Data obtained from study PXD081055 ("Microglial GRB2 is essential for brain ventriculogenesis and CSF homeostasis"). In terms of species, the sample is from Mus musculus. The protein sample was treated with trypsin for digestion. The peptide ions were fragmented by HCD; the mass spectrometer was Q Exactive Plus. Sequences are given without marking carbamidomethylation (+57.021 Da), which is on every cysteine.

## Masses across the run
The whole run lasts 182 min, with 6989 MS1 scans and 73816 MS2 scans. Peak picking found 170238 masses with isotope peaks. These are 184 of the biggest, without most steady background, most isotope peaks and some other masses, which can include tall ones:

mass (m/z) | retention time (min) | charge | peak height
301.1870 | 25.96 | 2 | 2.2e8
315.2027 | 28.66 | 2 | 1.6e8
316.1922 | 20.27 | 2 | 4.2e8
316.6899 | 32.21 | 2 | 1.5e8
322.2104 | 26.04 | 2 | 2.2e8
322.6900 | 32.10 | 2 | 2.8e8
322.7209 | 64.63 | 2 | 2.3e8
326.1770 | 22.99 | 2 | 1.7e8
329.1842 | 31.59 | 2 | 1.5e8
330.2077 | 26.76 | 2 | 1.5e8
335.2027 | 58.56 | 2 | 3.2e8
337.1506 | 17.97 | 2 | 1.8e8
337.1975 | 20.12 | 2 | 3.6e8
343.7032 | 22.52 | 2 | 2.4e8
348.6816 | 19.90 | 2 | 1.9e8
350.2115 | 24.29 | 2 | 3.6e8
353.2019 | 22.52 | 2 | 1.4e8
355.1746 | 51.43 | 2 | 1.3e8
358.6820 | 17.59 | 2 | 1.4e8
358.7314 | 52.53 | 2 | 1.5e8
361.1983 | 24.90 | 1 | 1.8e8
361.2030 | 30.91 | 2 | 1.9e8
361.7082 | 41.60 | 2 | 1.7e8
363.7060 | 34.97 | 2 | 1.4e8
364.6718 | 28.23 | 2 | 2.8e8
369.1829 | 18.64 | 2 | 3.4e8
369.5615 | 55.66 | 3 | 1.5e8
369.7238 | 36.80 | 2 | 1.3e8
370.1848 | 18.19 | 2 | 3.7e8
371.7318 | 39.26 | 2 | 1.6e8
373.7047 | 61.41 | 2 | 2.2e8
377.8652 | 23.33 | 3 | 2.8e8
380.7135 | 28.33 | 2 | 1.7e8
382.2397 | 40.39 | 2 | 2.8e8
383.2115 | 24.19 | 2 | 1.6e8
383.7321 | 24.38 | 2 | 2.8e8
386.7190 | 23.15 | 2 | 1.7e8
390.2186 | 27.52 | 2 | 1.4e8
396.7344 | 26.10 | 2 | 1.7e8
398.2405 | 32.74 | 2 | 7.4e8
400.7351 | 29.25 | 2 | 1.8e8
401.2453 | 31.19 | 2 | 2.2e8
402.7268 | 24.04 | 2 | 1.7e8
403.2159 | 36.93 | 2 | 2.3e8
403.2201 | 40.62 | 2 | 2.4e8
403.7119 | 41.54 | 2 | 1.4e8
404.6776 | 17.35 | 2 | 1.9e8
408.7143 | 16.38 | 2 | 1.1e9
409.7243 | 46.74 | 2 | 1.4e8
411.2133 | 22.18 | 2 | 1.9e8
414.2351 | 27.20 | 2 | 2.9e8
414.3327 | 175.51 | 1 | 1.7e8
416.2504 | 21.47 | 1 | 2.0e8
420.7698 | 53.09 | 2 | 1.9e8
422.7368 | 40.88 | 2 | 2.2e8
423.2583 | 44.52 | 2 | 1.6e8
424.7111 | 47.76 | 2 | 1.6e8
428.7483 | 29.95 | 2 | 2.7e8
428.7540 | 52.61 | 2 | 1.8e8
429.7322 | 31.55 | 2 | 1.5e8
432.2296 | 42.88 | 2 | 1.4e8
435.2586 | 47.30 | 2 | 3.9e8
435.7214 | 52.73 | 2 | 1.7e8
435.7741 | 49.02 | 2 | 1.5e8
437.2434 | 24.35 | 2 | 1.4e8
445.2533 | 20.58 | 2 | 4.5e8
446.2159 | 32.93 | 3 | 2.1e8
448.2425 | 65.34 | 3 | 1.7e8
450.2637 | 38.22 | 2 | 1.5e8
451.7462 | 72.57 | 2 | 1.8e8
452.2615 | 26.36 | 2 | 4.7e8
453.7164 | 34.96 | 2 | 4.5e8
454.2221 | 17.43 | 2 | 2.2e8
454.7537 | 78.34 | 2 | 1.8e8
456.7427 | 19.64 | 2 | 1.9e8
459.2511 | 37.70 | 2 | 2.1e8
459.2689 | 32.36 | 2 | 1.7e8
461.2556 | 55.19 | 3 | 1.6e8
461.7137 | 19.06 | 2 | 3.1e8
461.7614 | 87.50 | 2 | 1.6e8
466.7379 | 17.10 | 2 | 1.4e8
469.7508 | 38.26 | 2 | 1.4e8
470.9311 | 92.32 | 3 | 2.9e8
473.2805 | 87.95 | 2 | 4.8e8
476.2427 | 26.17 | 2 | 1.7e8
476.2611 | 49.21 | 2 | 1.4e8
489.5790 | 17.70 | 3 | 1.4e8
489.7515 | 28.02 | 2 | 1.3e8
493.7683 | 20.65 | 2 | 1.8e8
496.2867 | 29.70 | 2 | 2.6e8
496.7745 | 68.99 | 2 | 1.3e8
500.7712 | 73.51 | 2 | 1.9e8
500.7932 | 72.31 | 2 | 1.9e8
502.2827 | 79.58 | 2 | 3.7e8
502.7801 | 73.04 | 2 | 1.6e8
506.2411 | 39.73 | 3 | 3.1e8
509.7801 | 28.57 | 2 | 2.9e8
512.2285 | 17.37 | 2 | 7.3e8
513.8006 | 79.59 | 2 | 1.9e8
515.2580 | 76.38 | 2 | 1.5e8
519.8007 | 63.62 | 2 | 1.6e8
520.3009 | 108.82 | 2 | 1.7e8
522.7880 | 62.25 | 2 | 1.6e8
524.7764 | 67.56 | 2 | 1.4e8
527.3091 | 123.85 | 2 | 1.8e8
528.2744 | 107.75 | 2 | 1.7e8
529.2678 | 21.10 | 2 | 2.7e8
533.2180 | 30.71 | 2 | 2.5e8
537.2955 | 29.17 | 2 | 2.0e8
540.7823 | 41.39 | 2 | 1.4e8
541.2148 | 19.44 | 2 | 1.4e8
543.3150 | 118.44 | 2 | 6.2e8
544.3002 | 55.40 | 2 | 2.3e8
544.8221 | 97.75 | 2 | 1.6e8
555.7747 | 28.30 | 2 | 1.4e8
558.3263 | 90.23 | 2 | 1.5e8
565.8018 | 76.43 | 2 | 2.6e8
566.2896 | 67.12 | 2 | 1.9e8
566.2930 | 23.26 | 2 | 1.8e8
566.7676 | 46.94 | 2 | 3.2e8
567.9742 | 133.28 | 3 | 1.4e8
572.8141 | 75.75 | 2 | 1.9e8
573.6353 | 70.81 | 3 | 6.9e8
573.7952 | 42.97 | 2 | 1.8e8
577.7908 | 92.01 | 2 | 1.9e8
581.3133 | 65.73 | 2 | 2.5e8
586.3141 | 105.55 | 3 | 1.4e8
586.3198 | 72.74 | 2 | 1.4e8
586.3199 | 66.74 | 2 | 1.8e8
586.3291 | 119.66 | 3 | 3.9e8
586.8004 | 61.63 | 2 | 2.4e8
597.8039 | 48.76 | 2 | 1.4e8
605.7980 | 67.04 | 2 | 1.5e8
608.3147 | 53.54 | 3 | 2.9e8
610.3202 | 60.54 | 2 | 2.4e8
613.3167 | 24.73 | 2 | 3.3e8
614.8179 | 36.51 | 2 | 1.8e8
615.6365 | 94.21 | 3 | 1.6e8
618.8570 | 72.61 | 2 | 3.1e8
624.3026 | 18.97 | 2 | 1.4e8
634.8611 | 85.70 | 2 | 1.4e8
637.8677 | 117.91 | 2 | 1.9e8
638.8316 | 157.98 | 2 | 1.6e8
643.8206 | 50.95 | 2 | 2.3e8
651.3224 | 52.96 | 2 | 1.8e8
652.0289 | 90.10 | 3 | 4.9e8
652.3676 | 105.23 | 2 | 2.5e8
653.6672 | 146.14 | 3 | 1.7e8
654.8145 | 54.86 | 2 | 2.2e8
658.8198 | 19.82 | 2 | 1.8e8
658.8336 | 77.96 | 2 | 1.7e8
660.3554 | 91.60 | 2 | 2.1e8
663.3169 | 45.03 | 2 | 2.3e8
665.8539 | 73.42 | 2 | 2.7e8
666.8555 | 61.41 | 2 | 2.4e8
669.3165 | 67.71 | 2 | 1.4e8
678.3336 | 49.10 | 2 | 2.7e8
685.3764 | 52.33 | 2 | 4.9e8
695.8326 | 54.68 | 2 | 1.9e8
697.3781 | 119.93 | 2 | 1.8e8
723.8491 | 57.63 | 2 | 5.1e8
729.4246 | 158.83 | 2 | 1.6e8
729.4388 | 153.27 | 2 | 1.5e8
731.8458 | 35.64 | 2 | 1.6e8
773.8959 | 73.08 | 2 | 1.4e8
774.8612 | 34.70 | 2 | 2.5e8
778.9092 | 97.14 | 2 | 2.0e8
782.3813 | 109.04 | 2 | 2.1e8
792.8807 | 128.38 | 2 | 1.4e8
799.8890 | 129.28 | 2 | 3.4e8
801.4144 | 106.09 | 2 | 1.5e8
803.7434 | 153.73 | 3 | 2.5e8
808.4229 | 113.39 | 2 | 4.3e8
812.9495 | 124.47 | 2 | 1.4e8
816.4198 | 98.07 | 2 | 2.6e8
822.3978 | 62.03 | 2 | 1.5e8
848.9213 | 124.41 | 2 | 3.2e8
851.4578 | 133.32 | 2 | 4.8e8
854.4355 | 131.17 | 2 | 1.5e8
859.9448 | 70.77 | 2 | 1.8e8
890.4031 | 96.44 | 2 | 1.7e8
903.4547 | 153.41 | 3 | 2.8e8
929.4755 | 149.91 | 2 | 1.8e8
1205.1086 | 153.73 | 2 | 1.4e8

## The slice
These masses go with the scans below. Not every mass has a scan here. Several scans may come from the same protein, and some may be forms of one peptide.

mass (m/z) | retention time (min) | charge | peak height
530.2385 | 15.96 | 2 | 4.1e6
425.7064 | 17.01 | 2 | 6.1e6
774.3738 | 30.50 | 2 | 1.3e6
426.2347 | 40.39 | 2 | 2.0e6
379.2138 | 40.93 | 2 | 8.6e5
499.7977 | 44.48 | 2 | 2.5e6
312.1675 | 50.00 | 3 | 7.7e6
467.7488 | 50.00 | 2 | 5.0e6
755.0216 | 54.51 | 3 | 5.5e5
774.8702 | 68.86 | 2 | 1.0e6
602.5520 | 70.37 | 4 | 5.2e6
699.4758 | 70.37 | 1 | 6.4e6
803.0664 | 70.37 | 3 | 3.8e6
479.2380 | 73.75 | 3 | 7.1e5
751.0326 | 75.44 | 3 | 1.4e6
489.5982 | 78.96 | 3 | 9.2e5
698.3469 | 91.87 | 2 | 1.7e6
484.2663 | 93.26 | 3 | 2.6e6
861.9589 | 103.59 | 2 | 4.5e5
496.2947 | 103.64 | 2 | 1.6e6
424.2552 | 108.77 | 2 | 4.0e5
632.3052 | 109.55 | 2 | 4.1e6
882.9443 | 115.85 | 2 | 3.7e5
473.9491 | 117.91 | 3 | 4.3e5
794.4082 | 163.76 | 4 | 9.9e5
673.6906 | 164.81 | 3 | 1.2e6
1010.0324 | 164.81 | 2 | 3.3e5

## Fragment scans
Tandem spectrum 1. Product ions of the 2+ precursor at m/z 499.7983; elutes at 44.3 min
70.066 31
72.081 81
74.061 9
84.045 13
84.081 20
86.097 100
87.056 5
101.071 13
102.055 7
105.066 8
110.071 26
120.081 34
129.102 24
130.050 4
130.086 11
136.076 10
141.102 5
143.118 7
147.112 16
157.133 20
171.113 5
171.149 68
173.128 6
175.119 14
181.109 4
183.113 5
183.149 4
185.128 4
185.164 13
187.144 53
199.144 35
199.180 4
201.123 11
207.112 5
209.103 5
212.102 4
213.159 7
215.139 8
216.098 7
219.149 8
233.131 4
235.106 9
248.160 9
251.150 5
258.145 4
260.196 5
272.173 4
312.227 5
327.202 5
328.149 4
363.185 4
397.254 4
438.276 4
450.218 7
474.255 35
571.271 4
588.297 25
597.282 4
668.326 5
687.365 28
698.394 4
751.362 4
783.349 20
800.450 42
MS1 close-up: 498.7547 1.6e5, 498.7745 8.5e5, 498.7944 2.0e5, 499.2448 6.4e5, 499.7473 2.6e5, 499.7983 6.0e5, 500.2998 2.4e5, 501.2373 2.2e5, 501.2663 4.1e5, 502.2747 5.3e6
Proposed sequence: VVIVNPETK
Certainty: very high
Annotation:
Imm-L/I 86.10
Imm-V 72.08
a2 171.15
y7 800.45
y4 474.26
b2 199.14
Imm-P 70.07
y6 687.37
y5 588.30
y1-H2O 129.10
Imm-K-NH3 84.08
y1 147.11
int. VI-CO 185.16
Imm-E-H2O 84.05
y1-NH3 130.09
y2 248.16
Imm-T 74.06
Imm-E 102.06
int. VI 213.16
int. IVN 327.20
b3 312.23
Imm-N 87.06
int. PET 328.15
y5-NH3 571.27
int. NP 212.10

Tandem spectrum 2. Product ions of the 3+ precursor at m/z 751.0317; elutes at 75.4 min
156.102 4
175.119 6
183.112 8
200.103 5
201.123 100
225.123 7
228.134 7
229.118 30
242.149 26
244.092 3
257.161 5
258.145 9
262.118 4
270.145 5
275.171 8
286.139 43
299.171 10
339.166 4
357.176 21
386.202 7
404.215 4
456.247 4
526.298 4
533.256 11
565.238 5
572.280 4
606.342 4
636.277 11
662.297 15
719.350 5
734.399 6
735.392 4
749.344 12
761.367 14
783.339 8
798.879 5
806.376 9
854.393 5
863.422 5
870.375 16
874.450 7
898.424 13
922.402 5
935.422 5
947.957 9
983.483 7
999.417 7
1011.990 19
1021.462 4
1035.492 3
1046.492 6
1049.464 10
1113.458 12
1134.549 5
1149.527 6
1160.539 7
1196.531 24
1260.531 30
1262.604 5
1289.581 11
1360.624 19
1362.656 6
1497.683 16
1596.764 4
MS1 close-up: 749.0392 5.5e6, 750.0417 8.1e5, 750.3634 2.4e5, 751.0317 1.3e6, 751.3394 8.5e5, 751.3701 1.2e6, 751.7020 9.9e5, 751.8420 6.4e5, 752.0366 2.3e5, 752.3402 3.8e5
Proposed sequence: DLGAVAQVHAENGDIVEEEQK
Certainty: very high
Annotation:
a2 201.12
b3 286.14
b2 229.12
b4 357.18
y19(2+) 1011.99
y12 1360.62
y13 1497.68
y5 662.30
y6 761.37
y16(2+) 898.42
y13(2+) 749.34
y11 1289.58
y4 533.26
int. VAQ 299.17
y17(2+) 947.96
a3 258.15
y2 275.17
y7 874.45
int. QV 228.13
y10 1160.54
y3-H2O 386.20
y18(2+) 983.48
y9 1046.49
int. AQ 200.10
y2-H2O 257.16
y15-NH3(2+) 854.39
y14(2+) 798.88
b13 1262.60
y3 404.22
b4-H2O 339.17
b5 456.25
y14 1596.76
int. EN 244.09
Another precursor seems to contribute: IQFNESFAEM(ox)NR (2+), giving y1 175.12, b2 242.15, y4 565.24, y5 636.28, y6 783.34, y7 870.38, y8 999.42, y9 1113.46, y10 1260.53

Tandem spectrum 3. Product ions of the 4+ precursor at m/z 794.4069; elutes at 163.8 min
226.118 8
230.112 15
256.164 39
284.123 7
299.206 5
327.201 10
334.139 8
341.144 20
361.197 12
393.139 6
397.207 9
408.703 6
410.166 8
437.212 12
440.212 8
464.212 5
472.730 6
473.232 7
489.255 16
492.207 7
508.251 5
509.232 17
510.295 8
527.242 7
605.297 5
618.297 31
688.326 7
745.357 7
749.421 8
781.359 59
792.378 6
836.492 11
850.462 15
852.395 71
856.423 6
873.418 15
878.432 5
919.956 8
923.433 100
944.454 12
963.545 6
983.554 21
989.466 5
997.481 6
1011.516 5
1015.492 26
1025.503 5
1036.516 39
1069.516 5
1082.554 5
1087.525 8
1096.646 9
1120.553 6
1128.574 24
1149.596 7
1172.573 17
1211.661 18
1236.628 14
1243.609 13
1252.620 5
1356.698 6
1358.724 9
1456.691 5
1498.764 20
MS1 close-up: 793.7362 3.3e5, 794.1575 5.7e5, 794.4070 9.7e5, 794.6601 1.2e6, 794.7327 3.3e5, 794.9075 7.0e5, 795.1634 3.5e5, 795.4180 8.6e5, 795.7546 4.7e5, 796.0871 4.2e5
Proposed sequence: AALAGGTTMILDHVFPDAGVSLLAAYEQWR via the M+1 peak
Certainty: very high
Annotation:
y7 923.43
y6 852.40
y5 781.36
y8 1036.52
b3 256.16
y4 618.30
b15 1498.76
int. PDAG 341.14
y3 489.26
y10 1236.63
y2 361.20
b4 327.20
y19(2+) 1087.53
int. TTM 334.14
b19(2+) 919.96
int. PDAGV 440.21
int. PDAGVS 527.24
int. PDA 284.12
int. AYEQ 492.21
y9 1149.60
b13 1252.62
a4 299.21

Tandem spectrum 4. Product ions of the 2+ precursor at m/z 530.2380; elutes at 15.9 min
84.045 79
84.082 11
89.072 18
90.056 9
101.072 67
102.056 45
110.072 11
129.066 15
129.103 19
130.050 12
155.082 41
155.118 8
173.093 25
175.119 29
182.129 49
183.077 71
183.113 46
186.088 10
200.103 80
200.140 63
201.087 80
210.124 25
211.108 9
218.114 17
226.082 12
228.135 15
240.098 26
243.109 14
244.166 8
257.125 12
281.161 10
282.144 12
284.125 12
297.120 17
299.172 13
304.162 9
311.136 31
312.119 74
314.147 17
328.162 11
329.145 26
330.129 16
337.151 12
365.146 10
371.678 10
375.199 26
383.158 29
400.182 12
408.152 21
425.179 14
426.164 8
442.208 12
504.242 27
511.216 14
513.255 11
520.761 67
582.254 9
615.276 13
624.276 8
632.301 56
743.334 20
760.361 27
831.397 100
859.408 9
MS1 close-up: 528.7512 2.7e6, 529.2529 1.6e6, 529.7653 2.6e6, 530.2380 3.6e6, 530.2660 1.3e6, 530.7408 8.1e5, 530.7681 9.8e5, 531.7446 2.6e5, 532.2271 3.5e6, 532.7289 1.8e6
Proposed sequence: EAEAQANQQA
Certainty: high
Annotation:
y2-H2O 200.10
b2 201.09
Imm-E-H2O 84.05
b3-H2O 312.12
b2-H2O 183.08
Imm-Q 101.07
a1 102.06
b4-H2O 383.16
y3-NH3 329.15
a2 173.09
int. QAN 314.15
y2 218.11
b3 330.13
b5-H2O 511.22
y4-H2O 442.21
int. AEAQ 400.18
y3-H2O 328.16
y1 90.06
b6-H2O 582.25

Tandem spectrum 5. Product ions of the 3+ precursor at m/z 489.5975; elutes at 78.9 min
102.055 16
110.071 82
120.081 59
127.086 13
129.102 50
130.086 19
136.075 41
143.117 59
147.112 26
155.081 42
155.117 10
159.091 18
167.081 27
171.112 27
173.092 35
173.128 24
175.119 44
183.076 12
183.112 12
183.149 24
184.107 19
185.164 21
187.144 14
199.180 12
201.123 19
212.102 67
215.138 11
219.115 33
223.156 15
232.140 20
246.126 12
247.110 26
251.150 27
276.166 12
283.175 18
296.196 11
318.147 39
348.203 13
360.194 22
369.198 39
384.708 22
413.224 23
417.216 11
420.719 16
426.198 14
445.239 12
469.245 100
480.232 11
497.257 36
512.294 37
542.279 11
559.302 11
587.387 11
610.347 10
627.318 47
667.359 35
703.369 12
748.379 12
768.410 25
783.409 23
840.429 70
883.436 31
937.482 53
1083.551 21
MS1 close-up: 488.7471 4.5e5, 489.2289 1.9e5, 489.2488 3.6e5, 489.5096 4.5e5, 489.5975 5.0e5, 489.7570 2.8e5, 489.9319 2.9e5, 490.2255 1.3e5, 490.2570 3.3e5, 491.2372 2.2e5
Proposed sequence: GLM(ox)VLPGGVDVHTR
Certainty: very high
Annotation:
y9(2+) 469.25
Imm-H 110.07
y8 840.43
int. PGG 212.10
a2 143.12
y9 937.48
y5 627.32
y1 175.12
b3 318.15
y4 512.29
b2 171.11
y3 413.22
y7 783.41
int. LM(ox)V 360.19
y8(2+) 420.72
int. PGGVD 426.20
y2 276.17
b4 417.22

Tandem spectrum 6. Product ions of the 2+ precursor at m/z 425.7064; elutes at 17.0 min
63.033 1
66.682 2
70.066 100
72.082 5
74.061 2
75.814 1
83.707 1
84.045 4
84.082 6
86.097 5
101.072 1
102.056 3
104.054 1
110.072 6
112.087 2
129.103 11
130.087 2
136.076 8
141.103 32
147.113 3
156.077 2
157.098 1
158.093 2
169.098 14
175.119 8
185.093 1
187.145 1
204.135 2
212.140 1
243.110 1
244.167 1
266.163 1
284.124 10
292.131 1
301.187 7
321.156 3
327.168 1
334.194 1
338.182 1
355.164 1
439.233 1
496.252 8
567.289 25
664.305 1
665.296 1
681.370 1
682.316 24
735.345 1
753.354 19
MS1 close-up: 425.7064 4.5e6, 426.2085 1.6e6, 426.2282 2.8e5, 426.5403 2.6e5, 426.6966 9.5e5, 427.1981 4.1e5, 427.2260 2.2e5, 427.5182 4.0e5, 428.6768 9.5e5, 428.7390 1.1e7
Proposed sequence: PADAGTYR
Certainty: very high
Annotation:
Imm-P 70.07
a2 141.10
y5 567.29
y6 682.32
y7 753.35
b2 169.10
b3 284.12
y4 496.25
y1 175.12
Imm-Y 136.08
y2-NH3 321.16
Imm-R-NH3 112.09
y1-NH3 158.09
Imm-T 74.06
y2 338.18
b4 355.16
y7-H2O 735.35
a4 327.17
y3 439.23
y6-NH3 665.30
y6-H2O 664.31

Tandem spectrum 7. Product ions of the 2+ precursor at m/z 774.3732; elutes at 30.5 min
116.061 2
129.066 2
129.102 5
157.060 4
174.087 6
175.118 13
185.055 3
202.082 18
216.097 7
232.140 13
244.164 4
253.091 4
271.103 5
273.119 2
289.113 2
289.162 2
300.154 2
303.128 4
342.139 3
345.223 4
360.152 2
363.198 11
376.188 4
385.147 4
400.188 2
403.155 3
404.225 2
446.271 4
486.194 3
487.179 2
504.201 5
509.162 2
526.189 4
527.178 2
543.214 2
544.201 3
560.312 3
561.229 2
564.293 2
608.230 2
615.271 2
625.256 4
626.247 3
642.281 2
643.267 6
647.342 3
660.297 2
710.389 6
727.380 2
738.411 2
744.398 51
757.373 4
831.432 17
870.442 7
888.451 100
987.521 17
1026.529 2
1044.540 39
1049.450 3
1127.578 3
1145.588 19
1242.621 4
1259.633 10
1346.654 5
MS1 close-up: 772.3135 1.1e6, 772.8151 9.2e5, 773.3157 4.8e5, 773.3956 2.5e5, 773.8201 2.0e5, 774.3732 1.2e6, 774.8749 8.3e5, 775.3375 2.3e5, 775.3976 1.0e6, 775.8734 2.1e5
Proposed sequence: NSSNTGVGSPSNTIGR
Certainty: very high
Annotation:
y9 888.45
y7 744.40
y11 1044.54
y12 1145.59
b2 202.08
y8 831.43
y10 987.52
y2 232.14
y1 175.12
y13 1259.63
int. NT 216.10
y9-H2O 870.44
b7-NH3 643.27
a2 174.09
b3-H2O 271.10
b5 504.20
y14 1346.65
int. SNT 303.13
y3 345.22
b4-H2O 385.15
y4 446.27
b2-NH3 185.06
y5 560.31
b5-H2O 486.19
b6-NH3 544.20
b4 403.16
y12-H2O 1127.58
y6 647.34
b7 660.30
b6-H2O 543.21
y11-H2O 1026.53
int. NTG 273.12
b5-NH3 487.18
y12-H2O(2+) 564.29
y7-NH3 727.38
int. SNTG 360.15
b6 561.23
b7-H2O 642.28
b3 289.11

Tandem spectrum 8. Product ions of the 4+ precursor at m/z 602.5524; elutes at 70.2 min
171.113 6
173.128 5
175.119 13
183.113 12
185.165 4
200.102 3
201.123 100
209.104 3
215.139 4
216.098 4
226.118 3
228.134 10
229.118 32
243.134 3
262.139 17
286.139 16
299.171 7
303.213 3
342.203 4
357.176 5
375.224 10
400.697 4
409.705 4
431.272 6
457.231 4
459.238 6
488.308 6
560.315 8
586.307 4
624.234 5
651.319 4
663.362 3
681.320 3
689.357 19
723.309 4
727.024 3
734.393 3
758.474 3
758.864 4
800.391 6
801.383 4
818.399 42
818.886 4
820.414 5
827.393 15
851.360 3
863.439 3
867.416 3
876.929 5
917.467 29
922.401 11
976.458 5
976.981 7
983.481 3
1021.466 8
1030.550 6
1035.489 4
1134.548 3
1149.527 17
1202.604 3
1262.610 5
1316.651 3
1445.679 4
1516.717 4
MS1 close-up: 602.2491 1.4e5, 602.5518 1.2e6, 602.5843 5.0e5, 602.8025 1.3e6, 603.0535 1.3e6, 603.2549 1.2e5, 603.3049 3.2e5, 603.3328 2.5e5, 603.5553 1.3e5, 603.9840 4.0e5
Against scan 2, the neutral mass is about 156.11 Da heavier. The peaks in common include scan 2's b2, b3, b4 and b13. Shifted by that mass: that scan's y2 to 431.27 (y3 here), y3 to 560.32 (y4 here), y4 to 689.36 (y5 here), y5 to 818.40 (y6 here), y6 to 917.47 (y7 here).
Proposed sequence: DLGAVAQVHAENGDIVEEEQKR
Certainty: very high
Annotation:
a2 201.12
y6 818.40
b2 229.12
y7 917.47
y5 689.36
b3 286.14
y14(2+) 827.39
y1 175.12
int. QV 228.13
y4 560.32
int. VAQ 299.17
y7(2+) 459.24
y8 1030.55
y6-H2O 800.39
y3 431.27
int. LG 171.11
b13 1262.61
y15(2+) 876.93
b4 357.18
y17(3+) 651.32
y13 1516.72
y13(2+) 758.86
y6-H2O(2+) 400.70
y12 1445.68
y6(2+) 409.71
y14-NH3(2+) 818.89
int. DIVE 457.23
int. IVE 342.20
int. AQ 200.10
int. HA 209.10
y11 1316.65
y10 1202.60
y20(3+) 727.02
y2 303.21

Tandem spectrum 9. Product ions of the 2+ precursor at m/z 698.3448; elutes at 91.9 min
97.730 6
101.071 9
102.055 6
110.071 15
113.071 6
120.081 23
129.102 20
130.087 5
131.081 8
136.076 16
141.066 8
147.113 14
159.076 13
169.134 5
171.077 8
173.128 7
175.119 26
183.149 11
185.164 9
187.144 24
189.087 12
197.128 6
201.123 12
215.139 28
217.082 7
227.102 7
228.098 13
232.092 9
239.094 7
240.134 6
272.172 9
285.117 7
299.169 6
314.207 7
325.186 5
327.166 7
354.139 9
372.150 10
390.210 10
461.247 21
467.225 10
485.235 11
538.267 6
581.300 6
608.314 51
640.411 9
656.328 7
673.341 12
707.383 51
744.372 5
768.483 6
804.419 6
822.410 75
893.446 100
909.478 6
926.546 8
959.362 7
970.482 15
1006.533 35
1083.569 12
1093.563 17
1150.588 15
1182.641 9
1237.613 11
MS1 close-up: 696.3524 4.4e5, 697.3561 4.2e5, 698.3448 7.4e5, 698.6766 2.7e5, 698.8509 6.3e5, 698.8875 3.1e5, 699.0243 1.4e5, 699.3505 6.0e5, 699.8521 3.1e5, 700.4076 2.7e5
Proposed sequence: GTSGSLADVFANTR
Certainty: very high
Annotation:
y8 893.45
y7 822.41
y5 608.31
y6 707.38
y9 1006.53
y1 175.12
Imm-F 120.08
y4 461.25
y10 1093.56
y11 1150.59
b3-H2O 228.10
b2 159.08
int. TS 189.09
int. SL 201.12
y12 1237.61
b6-H2O 485.24
b5-H2O 372.15
y3 390.21
int. SGS 232.09
a2 131.08
int. TS-H2O 171.08
b2-H2O 141.07
b4-H2O 285.12
int. SL-CO 173.13

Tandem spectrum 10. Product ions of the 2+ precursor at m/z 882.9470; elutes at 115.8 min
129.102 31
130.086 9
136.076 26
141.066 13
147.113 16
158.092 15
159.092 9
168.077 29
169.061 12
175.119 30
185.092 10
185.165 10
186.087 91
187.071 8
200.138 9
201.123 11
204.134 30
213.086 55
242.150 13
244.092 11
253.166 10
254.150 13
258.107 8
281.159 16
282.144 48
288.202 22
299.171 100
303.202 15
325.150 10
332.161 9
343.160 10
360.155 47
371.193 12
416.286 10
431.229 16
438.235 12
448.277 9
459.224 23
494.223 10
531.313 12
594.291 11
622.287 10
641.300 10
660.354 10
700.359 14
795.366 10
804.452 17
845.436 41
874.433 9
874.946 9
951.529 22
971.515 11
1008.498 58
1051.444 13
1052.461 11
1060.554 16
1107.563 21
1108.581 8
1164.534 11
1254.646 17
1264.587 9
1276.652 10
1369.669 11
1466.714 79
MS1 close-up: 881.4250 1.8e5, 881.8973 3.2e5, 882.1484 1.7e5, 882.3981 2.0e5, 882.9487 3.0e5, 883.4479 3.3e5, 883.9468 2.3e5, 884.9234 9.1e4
Proposed sequence: QGIPDFVYGQEDLVGK
Certainty: very high
Annotation:
b3 299.17
b2 186.09
y13 1466.71
y9 1008.50
int. PD 213.09
b3-NH3 282.14
int. PDF 360.16
y8 845.44
y1-H2O 129.10
y2 204.13
b2-H2O 168.08
Imm-Y 136.08
int. PDFV 459.22
y10 1107.56
y11 1254.65
b3-H2O 281.16
y1 147.11
y3 303.20
a2 158.09
b2-NH3 169.06
y5 531.31
y12 1369.67
y6 660.35
b5-NH3 494.22
int. PD-CO 185.09
int. PDFVY 622.29
y4 416.29
y1-NH3 130.09
prec-NH3(2+) 874.43
int. QE 258.11

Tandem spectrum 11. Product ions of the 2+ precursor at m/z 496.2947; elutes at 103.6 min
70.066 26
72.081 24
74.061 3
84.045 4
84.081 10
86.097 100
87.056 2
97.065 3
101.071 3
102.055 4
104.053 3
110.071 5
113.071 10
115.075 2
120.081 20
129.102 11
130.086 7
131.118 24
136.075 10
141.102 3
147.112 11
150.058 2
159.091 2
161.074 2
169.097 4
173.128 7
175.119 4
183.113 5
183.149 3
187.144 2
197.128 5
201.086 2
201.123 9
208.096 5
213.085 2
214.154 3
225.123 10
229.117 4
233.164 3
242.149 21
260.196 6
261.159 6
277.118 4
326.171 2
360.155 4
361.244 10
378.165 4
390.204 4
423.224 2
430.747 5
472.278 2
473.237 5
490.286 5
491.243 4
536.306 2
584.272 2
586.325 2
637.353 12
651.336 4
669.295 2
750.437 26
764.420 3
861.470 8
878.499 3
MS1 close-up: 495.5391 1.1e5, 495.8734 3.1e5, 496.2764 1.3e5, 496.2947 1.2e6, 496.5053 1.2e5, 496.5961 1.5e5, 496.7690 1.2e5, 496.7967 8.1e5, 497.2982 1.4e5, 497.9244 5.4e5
Proposed sequence: LQLFETLK
Certainty: very high
Annotation:
Imm-L/I 86.10
y6 750.44
b2 242.15
Imm-F 120.08
y5 637.35
y1 147.11
y1-H2O 129.10
b2-NH3 225.12
Imm-K-NH3 84.08
y3 361.24
y7-NH3 861.47
y1-NH3 130.09
y2 260.20
int. LF 261.16
y4 490.29
y7-H2O(2+) 430.75
Imm-E-H2O 84.05
int. LFE 390.20
int. FE 277.12
int. FET 378.17
Imm-E 102.06
int. FET-H2O 360.16
a2 214.15
int. LF-CO 233.16
y7 878.50
Imm-Q 101.07
Imm-T 74.06
y4-H2O 472.28

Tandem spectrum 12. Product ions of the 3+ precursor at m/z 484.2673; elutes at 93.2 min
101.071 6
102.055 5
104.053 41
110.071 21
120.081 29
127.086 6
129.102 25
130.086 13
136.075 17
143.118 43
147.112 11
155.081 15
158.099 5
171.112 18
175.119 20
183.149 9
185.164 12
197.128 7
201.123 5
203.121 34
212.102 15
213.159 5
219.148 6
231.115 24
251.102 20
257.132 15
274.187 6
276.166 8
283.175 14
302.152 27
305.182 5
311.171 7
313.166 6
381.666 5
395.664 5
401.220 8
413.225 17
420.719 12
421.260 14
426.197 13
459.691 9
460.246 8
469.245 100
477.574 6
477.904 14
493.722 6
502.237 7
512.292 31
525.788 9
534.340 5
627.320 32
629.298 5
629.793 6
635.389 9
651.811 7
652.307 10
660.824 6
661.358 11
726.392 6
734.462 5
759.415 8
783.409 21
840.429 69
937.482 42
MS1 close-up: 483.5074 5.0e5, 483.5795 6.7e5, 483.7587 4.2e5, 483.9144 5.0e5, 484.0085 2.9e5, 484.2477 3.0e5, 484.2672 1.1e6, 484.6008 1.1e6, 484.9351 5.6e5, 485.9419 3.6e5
Relative to scan 5, the neutral mass is about 15.99 Da lighter. The peaks in common include scan 5's y3, y4, y5, y7, y8, y8(2+), y9 and y9(2+). Shifted by that mass: that scan's b3 to 302.15, b4 to 401.22.
Proposed sequence: GLMVLPGGVDVHTR
Certainty: very high
Annotation:
y9(2+) 469.25
y8 840.43
a2 143.12
y9 937.48
Imm-M 104.05
int. MV-CO 203.12
y5 627.32
y4 512.29
b3 302.15
int. MV 231.12
y7 783.41
Imm-H 110.07
y1 175.12
b2 171.11
y3 413.23
int. PGG 212.10
int. PG 155.08
int. PGGVD 426.20
int. VL-CO 185.16
y8(2+) 420.72
y10(2+) 525.79
b4 401.22
y2 276.17
int. PGGV 311.17
int. PG-CO 127.09
y6 726.39
int. VL 213.16

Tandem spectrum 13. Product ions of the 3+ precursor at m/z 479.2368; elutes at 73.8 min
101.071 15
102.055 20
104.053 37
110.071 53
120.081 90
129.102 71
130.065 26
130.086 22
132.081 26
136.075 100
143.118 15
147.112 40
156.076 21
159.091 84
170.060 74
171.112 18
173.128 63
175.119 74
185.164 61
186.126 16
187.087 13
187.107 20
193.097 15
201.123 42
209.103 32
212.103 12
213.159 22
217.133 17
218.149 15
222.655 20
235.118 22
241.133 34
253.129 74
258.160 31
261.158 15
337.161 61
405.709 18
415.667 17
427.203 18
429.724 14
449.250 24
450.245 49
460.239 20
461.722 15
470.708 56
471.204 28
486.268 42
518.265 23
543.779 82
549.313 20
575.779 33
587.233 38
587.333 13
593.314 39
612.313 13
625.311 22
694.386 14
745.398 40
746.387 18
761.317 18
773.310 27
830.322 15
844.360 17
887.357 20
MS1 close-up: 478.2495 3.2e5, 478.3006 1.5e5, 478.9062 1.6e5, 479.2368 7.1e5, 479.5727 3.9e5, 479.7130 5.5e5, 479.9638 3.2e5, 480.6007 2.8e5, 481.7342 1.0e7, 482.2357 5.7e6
Proposed sequence: WVDLTM(ox)DDIRR
Certainty: very high
Annotation:
Imm-W 159.09
y9-CH4SO(2+) 543.78
y1 175.12
y8-CH4SO(2+) 486.27
y10-CH4SO(2+) 593.31
Imm-M 104.05
y9(2+) 575.78
a2 258.16
y8(2+) 518.27
y10(2+) 625.31
y3(2+) 222.66
y7(2+) 461.72
y7-CH4SO(2+) 429.72

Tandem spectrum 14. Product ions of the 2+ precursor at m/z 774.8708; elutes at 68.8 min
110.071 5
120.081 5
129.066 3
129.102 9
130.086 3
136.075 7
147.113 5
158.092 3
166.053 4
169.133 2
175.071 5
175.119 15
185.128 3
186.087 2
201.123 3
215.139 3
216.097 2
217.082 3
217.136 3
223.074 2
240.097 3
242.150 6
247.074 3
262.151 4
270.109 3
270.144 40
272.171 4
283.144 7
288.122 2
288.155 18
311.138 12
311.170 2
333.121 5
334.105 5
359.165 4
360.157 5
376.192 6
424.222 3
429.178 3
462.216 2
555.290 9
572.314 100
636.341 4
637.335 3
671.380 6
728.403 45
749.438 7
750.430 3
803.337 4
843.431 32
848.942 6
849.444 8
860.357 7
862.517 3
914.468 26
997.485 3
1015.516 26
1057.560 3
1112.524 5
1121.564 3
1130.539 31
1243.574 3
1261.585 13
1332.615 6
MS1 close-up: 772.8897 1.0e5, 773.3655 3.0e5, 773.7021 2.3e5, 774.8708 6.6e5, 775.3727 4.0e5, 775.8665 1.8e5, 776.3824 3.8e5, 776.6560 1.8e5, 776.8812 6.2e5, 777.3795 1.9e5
Proposed sequence: SSLMDTADGVPVNSR
Certainty: very high
Annotation:
y5 572.31
y7 728.40
b3-H2O 270.14
y8 843.43
y11 1130.54
y10 1015.52
y9 914.47
b3 288.16
y1 175.12
y12 1261.59
y5-NH3 555.29
y3 376.19
y6 671.38
int. LMD 360.16
y11-H2O 1112.52
b2 175.07
y2 262.15
y3-NH3 359.17
int. SL 201.12
int. MD 247.07
y1-NH3 158.09
int. DT 217.08
y12-H2O 1243.57
int. PVN 311.17

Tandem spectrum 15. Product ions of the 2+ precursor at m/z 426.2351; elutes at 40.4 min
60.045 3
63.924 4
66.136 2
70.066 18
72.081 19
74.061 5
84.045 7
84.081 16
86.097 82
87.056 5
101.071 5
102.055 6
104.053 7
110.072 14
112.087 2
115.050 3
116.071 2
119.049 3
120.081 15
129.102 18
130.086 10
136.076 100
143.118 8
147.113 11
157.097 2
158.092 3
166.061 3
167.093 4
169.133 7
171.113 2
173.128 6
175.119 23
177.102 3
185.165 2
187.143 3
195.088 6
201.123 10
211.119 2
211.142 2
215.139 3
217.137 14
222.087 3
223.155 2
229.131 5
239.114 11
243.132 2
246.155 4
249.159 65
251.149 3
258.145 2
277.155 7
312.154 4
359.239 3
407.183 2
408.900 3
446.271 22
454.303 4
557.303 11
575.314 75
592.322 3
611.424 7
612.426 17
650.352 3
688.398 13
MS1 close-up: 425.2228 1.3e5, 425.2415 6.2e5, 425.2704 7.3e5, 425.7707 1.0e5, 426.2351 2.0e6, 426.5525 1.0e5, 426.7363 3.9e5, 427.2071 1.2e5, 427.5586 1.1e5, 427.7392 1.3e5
Proposed sequence: YIESLAR
Certainty: very high
Annotation:
Imm-Y 136.08
Imm-L/I 86.10
y5 575.31
a2 249.16
y1 175.12
y4 446.27
y6 688.40
y5-H2O 557.30
int. SL 201.12
b2 277.16
Imm-E-H2O 84.05
Imm-E 102.06
int. SL-CO 173.13
y2-NH3 229.13
y2 246.16
y1-NH3 158.09
Imm-S 60.05
y3 359.24
int. IE-CO 215.14
int. IE 243.13
Imm-R-NH3 112.09

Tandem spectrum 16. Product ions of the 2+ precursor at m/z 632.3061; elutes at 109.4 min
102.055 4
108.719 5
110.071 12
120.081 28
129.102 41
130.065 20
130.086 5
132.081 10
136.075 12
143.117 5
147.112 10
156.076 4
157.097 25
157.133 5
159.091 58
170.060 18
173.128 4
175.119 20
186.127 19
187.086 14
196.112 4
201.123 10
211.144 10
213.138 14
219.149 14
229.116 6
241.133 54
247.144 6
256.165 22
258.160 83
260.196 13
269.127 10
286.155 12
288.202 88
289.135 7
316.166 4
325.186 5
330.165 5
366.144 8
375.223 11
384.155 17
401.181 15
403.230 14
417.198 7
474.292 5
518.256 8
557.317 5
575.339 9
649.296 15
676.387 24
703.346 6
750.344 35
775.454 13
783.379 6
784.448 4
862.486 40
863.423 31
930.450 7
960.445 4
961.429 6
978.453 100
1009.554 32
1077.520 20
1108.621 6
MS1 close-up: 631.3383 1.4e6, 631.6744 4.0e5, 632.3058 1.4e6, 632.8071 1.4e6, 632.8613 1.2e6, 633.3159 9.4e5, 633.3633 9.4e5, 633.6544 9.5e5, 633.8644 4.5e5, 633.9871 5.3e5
Proposed sequence: WVDLTMDDIR
Certainty: very high
Annotation:
y8 978.45
y2 288.20
a2 258.16
Imm-W 159.09
y6 750.34
y7 863.42
y1 175.12
y9 1077.52
y5 649.30
b3 401.18
y3 403.23
b2 286.16
int. DL-CO 201.12
y4 518.26
y8-NH3 961.43
int. DL 229.12
int. DLT 330.17
y8-H2O 960.45
Another precursor seems to contribute: GVVFSVTTVDLK (2+), giving y1 147.11, b2 157.10, b3 256.17, y2 260.20, y3 375.22, y4 474.29, y5 575.34, y6 676.39, y7 775.45, y8 862.49, y9 1009.55, y10 1108.62

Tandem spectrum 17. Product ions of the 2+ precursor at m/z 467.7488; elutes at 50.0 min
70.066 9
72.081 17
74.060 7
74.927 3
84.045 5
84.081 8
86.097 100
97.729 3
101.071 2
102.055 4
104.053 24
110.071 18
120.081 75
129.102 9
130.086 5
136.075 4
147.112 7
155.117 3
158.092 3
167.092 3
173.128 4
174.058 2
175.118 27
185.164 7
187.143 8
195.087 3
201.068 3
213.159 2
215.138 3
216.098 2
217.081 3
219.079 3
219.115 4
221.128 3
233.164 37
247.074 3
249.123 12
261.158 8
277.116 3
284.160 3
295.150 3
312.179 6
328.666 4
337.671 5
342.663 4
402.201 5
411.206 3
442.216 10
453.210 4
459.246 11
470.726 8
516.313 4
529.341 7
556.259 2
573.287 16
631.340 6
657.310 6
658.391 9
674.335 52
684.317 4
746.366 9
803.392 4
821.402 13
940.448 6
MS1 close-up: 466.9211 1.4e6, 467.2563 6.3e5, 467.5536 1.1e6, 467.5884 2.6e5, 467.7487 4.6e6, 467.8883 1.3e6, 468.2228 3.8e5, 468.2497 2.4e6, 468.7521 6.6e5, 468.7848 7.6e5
Proposed sequence: LFTNFHR
Certainty: very high
Annotation:
Imm-L/I 86.10
Imm-F 120.08
y5 674.34
a2 233.16
y1 175.12
Imm-H 110.07
y4 573.29
y6 821.40
int. FT 249.12
y3 459.25
y3-NH3 442.22
b2 261.16
Imm-T 74.06
y2 312.18
y5-NH3 657.31
y5(2+) 337.67
y6-H2O(2+) 402.20
y6-H2O 803.39
y5-H2O(2+) 328.67
y6(2+) 411.21
y1-NH3 158.09
int. FT-CO 221.13
y2-NH3 295.15
int. TN 216.10
y4-NH3 556.26

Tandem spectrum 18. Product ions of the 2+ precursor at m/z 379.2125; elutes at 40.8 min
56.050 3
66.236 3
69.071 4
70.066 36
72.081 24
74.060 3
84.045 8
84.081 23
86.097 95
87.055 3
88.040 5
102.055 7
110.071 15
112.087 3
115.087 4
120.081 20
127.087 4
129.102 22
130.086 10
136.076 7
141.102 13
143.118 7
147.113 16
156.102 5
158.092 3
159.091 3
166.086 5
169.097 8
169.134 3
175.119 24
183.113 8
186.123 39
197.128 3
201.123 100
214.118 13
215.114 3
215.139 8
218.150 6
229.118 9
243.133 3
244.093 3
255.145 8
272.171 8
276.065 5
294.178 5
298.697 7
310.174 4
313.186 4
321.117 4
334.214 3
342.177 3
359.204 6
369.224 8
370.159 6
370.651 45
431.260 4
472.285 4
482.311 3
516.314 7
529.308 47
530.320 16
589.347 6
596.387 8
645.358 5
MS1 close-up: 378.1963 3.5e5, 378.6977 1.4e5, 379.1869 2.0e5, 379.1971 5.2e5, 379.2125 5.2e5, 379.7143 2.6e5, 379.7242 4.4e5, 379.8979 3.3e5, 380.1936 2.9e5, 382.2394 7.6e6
Proposed sequence: DIGLSPR
Certainty: high
Other contenders: DLGLSPR [very low]
Annotation under the best match:
a2 201.12
Imm-L/I 86.10
y5 529.31
Imm-P 70.07
y1 175.12
b2 229.12
y2-NH3 255.15
y2 272.17
y3 359.20
a1 88.04
y6-NH3(2+) 313.19
y4 472.29
Imm-R-NH3 112.09
y1-NH3 158.09
y3-NH3 342.18

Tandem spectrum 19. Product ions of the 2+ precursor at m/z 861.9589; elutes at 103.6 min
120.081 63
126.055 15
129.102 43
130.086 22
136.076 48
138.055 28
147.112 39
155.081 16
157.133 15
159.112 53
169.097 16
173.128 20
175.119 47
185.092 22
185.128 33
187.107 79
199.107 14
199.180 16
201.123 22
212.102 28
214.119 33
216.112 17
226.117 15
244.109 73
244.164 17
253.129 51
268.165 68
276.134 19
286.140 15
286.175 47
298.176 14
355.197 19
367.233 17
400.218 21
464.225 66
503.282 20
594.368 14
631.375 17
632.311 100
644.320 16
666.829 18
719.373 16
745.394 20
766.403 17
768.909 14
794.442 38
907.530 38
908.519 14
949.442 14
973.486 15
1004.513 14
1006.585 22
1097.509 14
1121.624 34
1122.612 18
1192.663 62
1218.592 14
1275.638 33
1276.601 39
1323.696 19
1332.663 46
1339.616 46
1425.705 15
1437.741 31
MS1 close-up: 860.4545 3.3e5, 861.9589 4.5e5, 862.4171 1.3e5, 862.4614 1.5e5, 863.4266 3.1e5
Proposed sequence: SVVNMADVIYKDQLK
Certainty: very high
Annotation:
b2 187.11
b3-H2O 268.17
y10 1192.66
a2 159.11
Imm-Y 136.08
b3 286.18
y1-H2O 129.10
y1 147.11
y7 907.53
y6 794.44
y9 1121.62
y12 1437.74
y1-NH3 130.09
y8 1006.59
b4 400.22
y4 503.28
y11 1323.70
y5 631.38
y12(2+) 719.37
b2-H2O 169.10
int. ADV 286.14
y13(2+) 768.91

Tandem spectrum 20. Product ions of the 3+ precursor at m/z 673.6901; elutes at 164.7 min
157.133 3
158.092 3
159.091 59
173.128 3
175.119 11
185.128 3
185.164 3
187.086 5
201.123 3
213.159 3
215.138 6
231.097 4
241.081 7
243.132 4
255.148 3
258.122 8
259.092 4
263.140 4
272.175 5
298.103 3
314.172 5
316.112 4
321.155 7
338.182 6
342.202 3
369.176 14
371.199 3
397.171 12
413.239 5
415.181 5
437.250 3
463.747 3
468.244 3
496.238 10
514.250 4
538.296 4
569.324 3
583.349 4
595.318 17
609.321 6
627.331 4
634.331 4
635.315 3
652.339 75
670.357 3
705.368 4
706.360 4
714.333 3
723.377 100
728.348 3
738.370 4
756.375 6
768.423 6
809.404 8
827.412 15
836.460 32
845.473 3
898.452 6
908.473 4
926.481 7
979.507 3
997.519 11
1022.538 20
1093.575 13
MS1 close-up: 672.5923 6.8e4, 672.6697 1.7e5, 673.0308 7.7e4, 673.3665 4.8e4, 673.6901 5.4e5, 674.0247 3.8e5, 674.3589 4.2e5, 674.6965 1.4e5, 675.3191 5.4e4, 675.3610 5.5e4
Proposed sequence: EEGVVLEAVAWLAGGTVYR
Certainty: very high
Annotation:
y7 723.38
y6 652.34
Imm-W 159.09
y8 836.46
y9 1022.54
y5 595.32
b8 827.41
y10 1093.58
b4-H2O 397.17
y1 175.12
b10 997.52
b5-H2O 496.24
b8-H2O 809.40
int. AW 258.12
b9 926.48
y2-NH3 321.16
b2-H2O 241.08
b7 756.38
b6-H2O 609.32
y2 338.18
int. LE-CO 215.14
int. VLEA 413.24
int. LEA 314.17
b4 415.18
b7-H2O 738.37
b9-H2O 908.47
int. VY 263.14
b6 627.33
y4 538.30
b5 514.25
b3 316.11
b2 259.09
int. LE 243.13
a2 231.10
y6-H2O 634.33
y7-H2O 705.37
y3 437.25
int. LA 185.13
b3-H2O 298.10
int. TV 201.12
int. VL 213.16
int. VLE 342.20
y6-NH3 635.32
b10-H2O 979.51
int. VL-CO 185.16
y1-NH3 158.09
int. TV-CO 173.13
int. LA-CO 157.13

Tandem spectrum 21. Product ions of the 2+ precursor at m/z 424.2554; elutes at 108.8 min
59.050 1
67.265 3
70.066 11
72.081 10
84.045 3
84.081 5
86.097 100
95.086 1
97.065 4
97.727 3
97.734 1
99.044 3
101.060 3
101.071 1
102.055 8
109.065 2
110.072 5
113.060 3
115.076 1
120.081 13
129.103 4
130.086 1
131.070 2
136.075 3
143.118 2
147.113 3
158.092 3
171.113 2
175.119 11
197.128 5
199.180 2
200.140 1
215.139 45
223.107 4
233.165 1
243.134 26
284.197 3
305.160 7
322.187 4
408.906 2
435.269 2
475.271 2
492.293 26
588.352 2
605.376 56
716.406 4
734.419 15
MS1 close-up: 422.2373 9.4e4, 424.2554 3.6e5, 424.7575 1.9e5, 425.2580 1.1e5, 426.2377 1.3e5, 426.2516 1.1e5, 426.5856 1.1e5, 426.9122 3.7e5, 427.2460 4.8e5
Proposed sequence: LELGLFR
Certainty: very high
Annotation:
Imm-L/I 86.10
y5 605.38
a2 215.14
y4 492.29
b2 243.13
y6 734.42
Imm-F 120.08
y1 175.12
Imm-E 102.06
y2-NH3 305.16
y2 322.19
y6-H2O 716.41
y1-NH3 158.09
Imm-E-H2O 84.05
int. LGL 284.20
y3 435.27
int. LG-CO 143.12
y4-NH3 475.27
int. LG 171.11
y5-NH3 588.35

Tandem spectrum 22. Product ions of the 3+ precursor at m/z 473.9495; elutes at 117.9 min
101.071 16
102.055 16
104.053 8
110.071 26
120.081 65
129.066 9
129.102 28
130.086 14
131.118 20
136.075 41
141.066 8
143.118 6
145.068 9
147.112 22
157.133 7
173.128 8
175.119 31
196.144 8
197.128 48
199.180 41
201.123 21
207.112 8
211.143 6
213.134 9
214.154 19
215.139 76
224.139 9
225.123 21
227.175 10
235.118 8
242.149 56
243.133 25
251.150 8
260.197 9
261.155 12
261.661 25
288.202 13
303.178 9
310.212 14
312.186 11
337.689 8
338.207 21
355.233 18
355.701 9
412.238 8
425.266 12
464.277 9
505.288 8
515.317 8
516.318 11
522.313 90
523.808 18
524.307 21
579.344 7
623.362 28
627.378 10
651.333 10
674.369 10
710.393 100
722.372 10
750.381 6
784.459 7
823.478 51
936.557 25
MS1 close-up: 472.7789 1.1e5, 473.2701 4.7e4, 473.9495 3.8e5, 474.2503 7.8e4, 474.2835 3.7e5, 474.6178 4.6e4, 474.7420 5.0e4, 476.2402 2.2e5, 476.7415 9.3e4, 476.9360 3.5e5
Proposed sequence: ELLQLLSTPHLR
Certainty: very high
Annotation:
y6 710.39
y4 522.31
a2 215.14
int. LQ 242.15
y7 823.48
int. LL-CO 199.18
y1 175.12
y5 623.36
Imm-H 110.07
b2 243.13
y4(2+) 261.66
y8 936.56
b2-H2O 225.12
b3-H2O 338.21
int. LS 201.12
y9-H2O(2+) M+1 524.31
int. LQ-CO 214.15
int. LLQ 355.23
y9-H2O(2+) 523.81
a1 102.06
Imm-Q 101.07
y2 288.20
y3 425.27
y5(2+) 312.19
int. LL 227.18
y5-H2O(2+) 303.18
y3(2+) 213.13
y6(2+) 355.70
int. HL 251.15
y7(2+) 412.24
int. LS-CO 173.13
y4-NH3 505.29
int. PH 235.12
b5-H2O 579.34

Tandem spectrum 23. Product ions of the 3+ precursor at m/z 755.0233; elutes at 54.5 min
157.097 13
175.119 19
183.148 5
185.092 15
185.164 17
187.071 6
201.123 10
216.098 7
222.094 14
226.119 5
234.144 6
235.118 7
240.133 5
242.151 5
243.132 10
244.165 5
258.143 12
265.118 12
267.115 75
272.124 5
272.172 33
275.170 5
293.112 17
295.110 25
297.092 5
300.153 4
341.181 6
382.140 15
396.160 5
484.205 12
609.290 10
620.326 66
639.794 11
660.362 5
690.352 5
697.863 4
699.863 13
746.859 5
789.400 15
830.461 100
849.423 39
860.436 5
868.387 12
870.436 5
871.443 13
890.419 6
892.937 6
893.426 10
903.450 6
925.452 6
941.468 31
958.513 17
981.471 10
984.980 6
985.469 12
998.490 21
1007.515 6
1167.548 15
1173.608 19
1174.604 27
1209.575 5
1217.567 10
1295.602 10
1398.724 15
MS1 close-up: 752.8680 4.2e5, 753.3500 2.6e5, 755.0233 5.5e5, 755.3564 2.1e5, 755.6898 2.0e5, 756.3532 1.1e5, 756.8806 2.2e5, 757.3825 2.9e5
Proposed sequence: MYSPSPSDGPASQQPLPNHPR
Certainty: very high
Annotation:
y7 830.46
a2 267.12
y5 620.33
y16(2+) 849.42
y2 272.17
y18(2+) 941.47
y10 M+1 1174.60
b2 295.11
y1 175.12
y10 1173.61
y8 958.51
b3 382.14
y13 1398.72
int. SP 185.09
y13(2+) 699.86
int. SP-CO 157.10
int. PSPSD 484.21
int. SQ 216.10
int. HP 235.12
y19(2+) 984.98
y17(2+) 892.94
int. QP 226.12
int. SPS 272.12

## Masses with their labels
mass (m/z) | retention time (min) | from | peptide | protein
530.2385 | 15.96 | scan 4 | EAEAQANQQA | Sh3bgrl
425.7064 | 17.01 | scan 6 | PADAGTYR | Igsf8
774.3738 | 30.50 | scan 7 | NSSNTGVGSPSNTIGR | Clasp1
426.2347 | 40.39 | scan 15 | YIESLAR | Clasp1
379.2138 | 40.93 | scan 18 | DIGLSPR | Dip2b (or a close relative)
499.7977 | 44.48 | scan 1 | VVIVNPETK | Dip2b
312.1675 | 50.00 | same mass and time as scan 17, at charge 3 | LFTNFHR | Pitpna
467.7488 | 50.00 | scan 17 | LFTNFHR | Pitpna
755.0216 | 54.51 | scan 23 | MYSPSPSDGPASQQPLPNHPR | Sec16a
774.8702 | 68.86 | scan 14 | SSLMDTADGVPVNSR | Dip2b
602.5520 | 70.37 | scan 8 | DLGAVAQVHAENGDIVEEEQKR | Dpysl4
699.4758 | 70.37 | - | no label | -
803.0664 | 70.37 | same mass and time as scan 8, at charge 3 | DLGAVAQVHAENGDIVEEEQKR | Dpysl4
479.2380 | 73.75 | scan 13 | WVDLTM(ox)DDIRR | Pitpna
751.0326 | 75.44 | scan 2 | DLGAVAQVHAENGDIVEEEQK | Dpysl4
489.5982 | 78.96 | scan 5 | GLM(ox)VLPGGVDVHTR | Dpysl4
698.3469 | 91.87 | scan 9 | GTSGSLADVFANTR | Dip2b
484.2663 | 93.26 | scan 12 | GLMVLPGGVDVHTR | Dpysl4
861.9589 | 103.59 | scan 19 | SVVNMADVIYKDQLK | Adam22
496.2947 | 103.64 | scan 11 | LQLFETLK | Tars3
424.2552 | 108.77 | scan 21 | LELGLFR | Gdpgp1
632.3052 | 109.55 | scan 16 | WVDLTMDDIR | Pitpna
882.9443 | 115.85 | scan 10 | QGIPDFVYGQEDLVGK | Gdpgp1
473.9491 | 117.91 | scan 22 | ELLQLLSTPHLR | Mpp3
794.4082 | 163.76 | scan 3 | AALAGGTTMILDHVFPDAGVSLLAAYEQWR via the M+1 peak | Dpysl4
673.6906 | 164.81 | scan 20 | EEGVVLEAVAWLAGGTVYR | Igsf8
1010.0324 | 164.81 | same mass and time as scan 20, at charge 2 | EEGVVLEAVAWLAGGTVYR | Igsf8

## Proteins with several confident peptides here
- Scans 1, 9, 14 and 18: 4 peptides of Disco-interacting protein 2 homolog B (Dip2b, Q3UH60). These scans cover residues 198-211, 255-269, 1302-1308 and 1372-1380 of its 1574 residues. 1 of the peptides could also come from a close relative.
- Scans 2, 3, 5, 8 and 12: 4 peptides of Dihydropyrimidinase-related protein 4 (Dpysl4, O35098). These scans cover residues 62-75, 95-124 and 190-211 of its 572 residues.
- Scans 6 and 20: 2 peptides of Immunoglobulin superfamily member 8 (Igsf8, Q8R366). These scans cover residues 396-403 and 434-452 of its 611 residues.
- Scans 7 and 15: 2 peptides of CLIP-associating protein 1 (Clasp1, Q80TV8). These scans cover residues 998-1004 and 1080-1095 of its 1535 residues.
- Scans 10 and 21: 2 peptides of GDP-D-glucose phosphorylase 1 (Gdpgp1, Q3TLS3). These scans cover residues 24-39 and 71-77 of its 386 residues.
- Scans 13, 16 and 17: 3 peptides of Phosphatidylinositol transfer protein alpha isoform (Pitpna, P53810). These scans cover residues 221-227 and 236-246 of its 271 residues.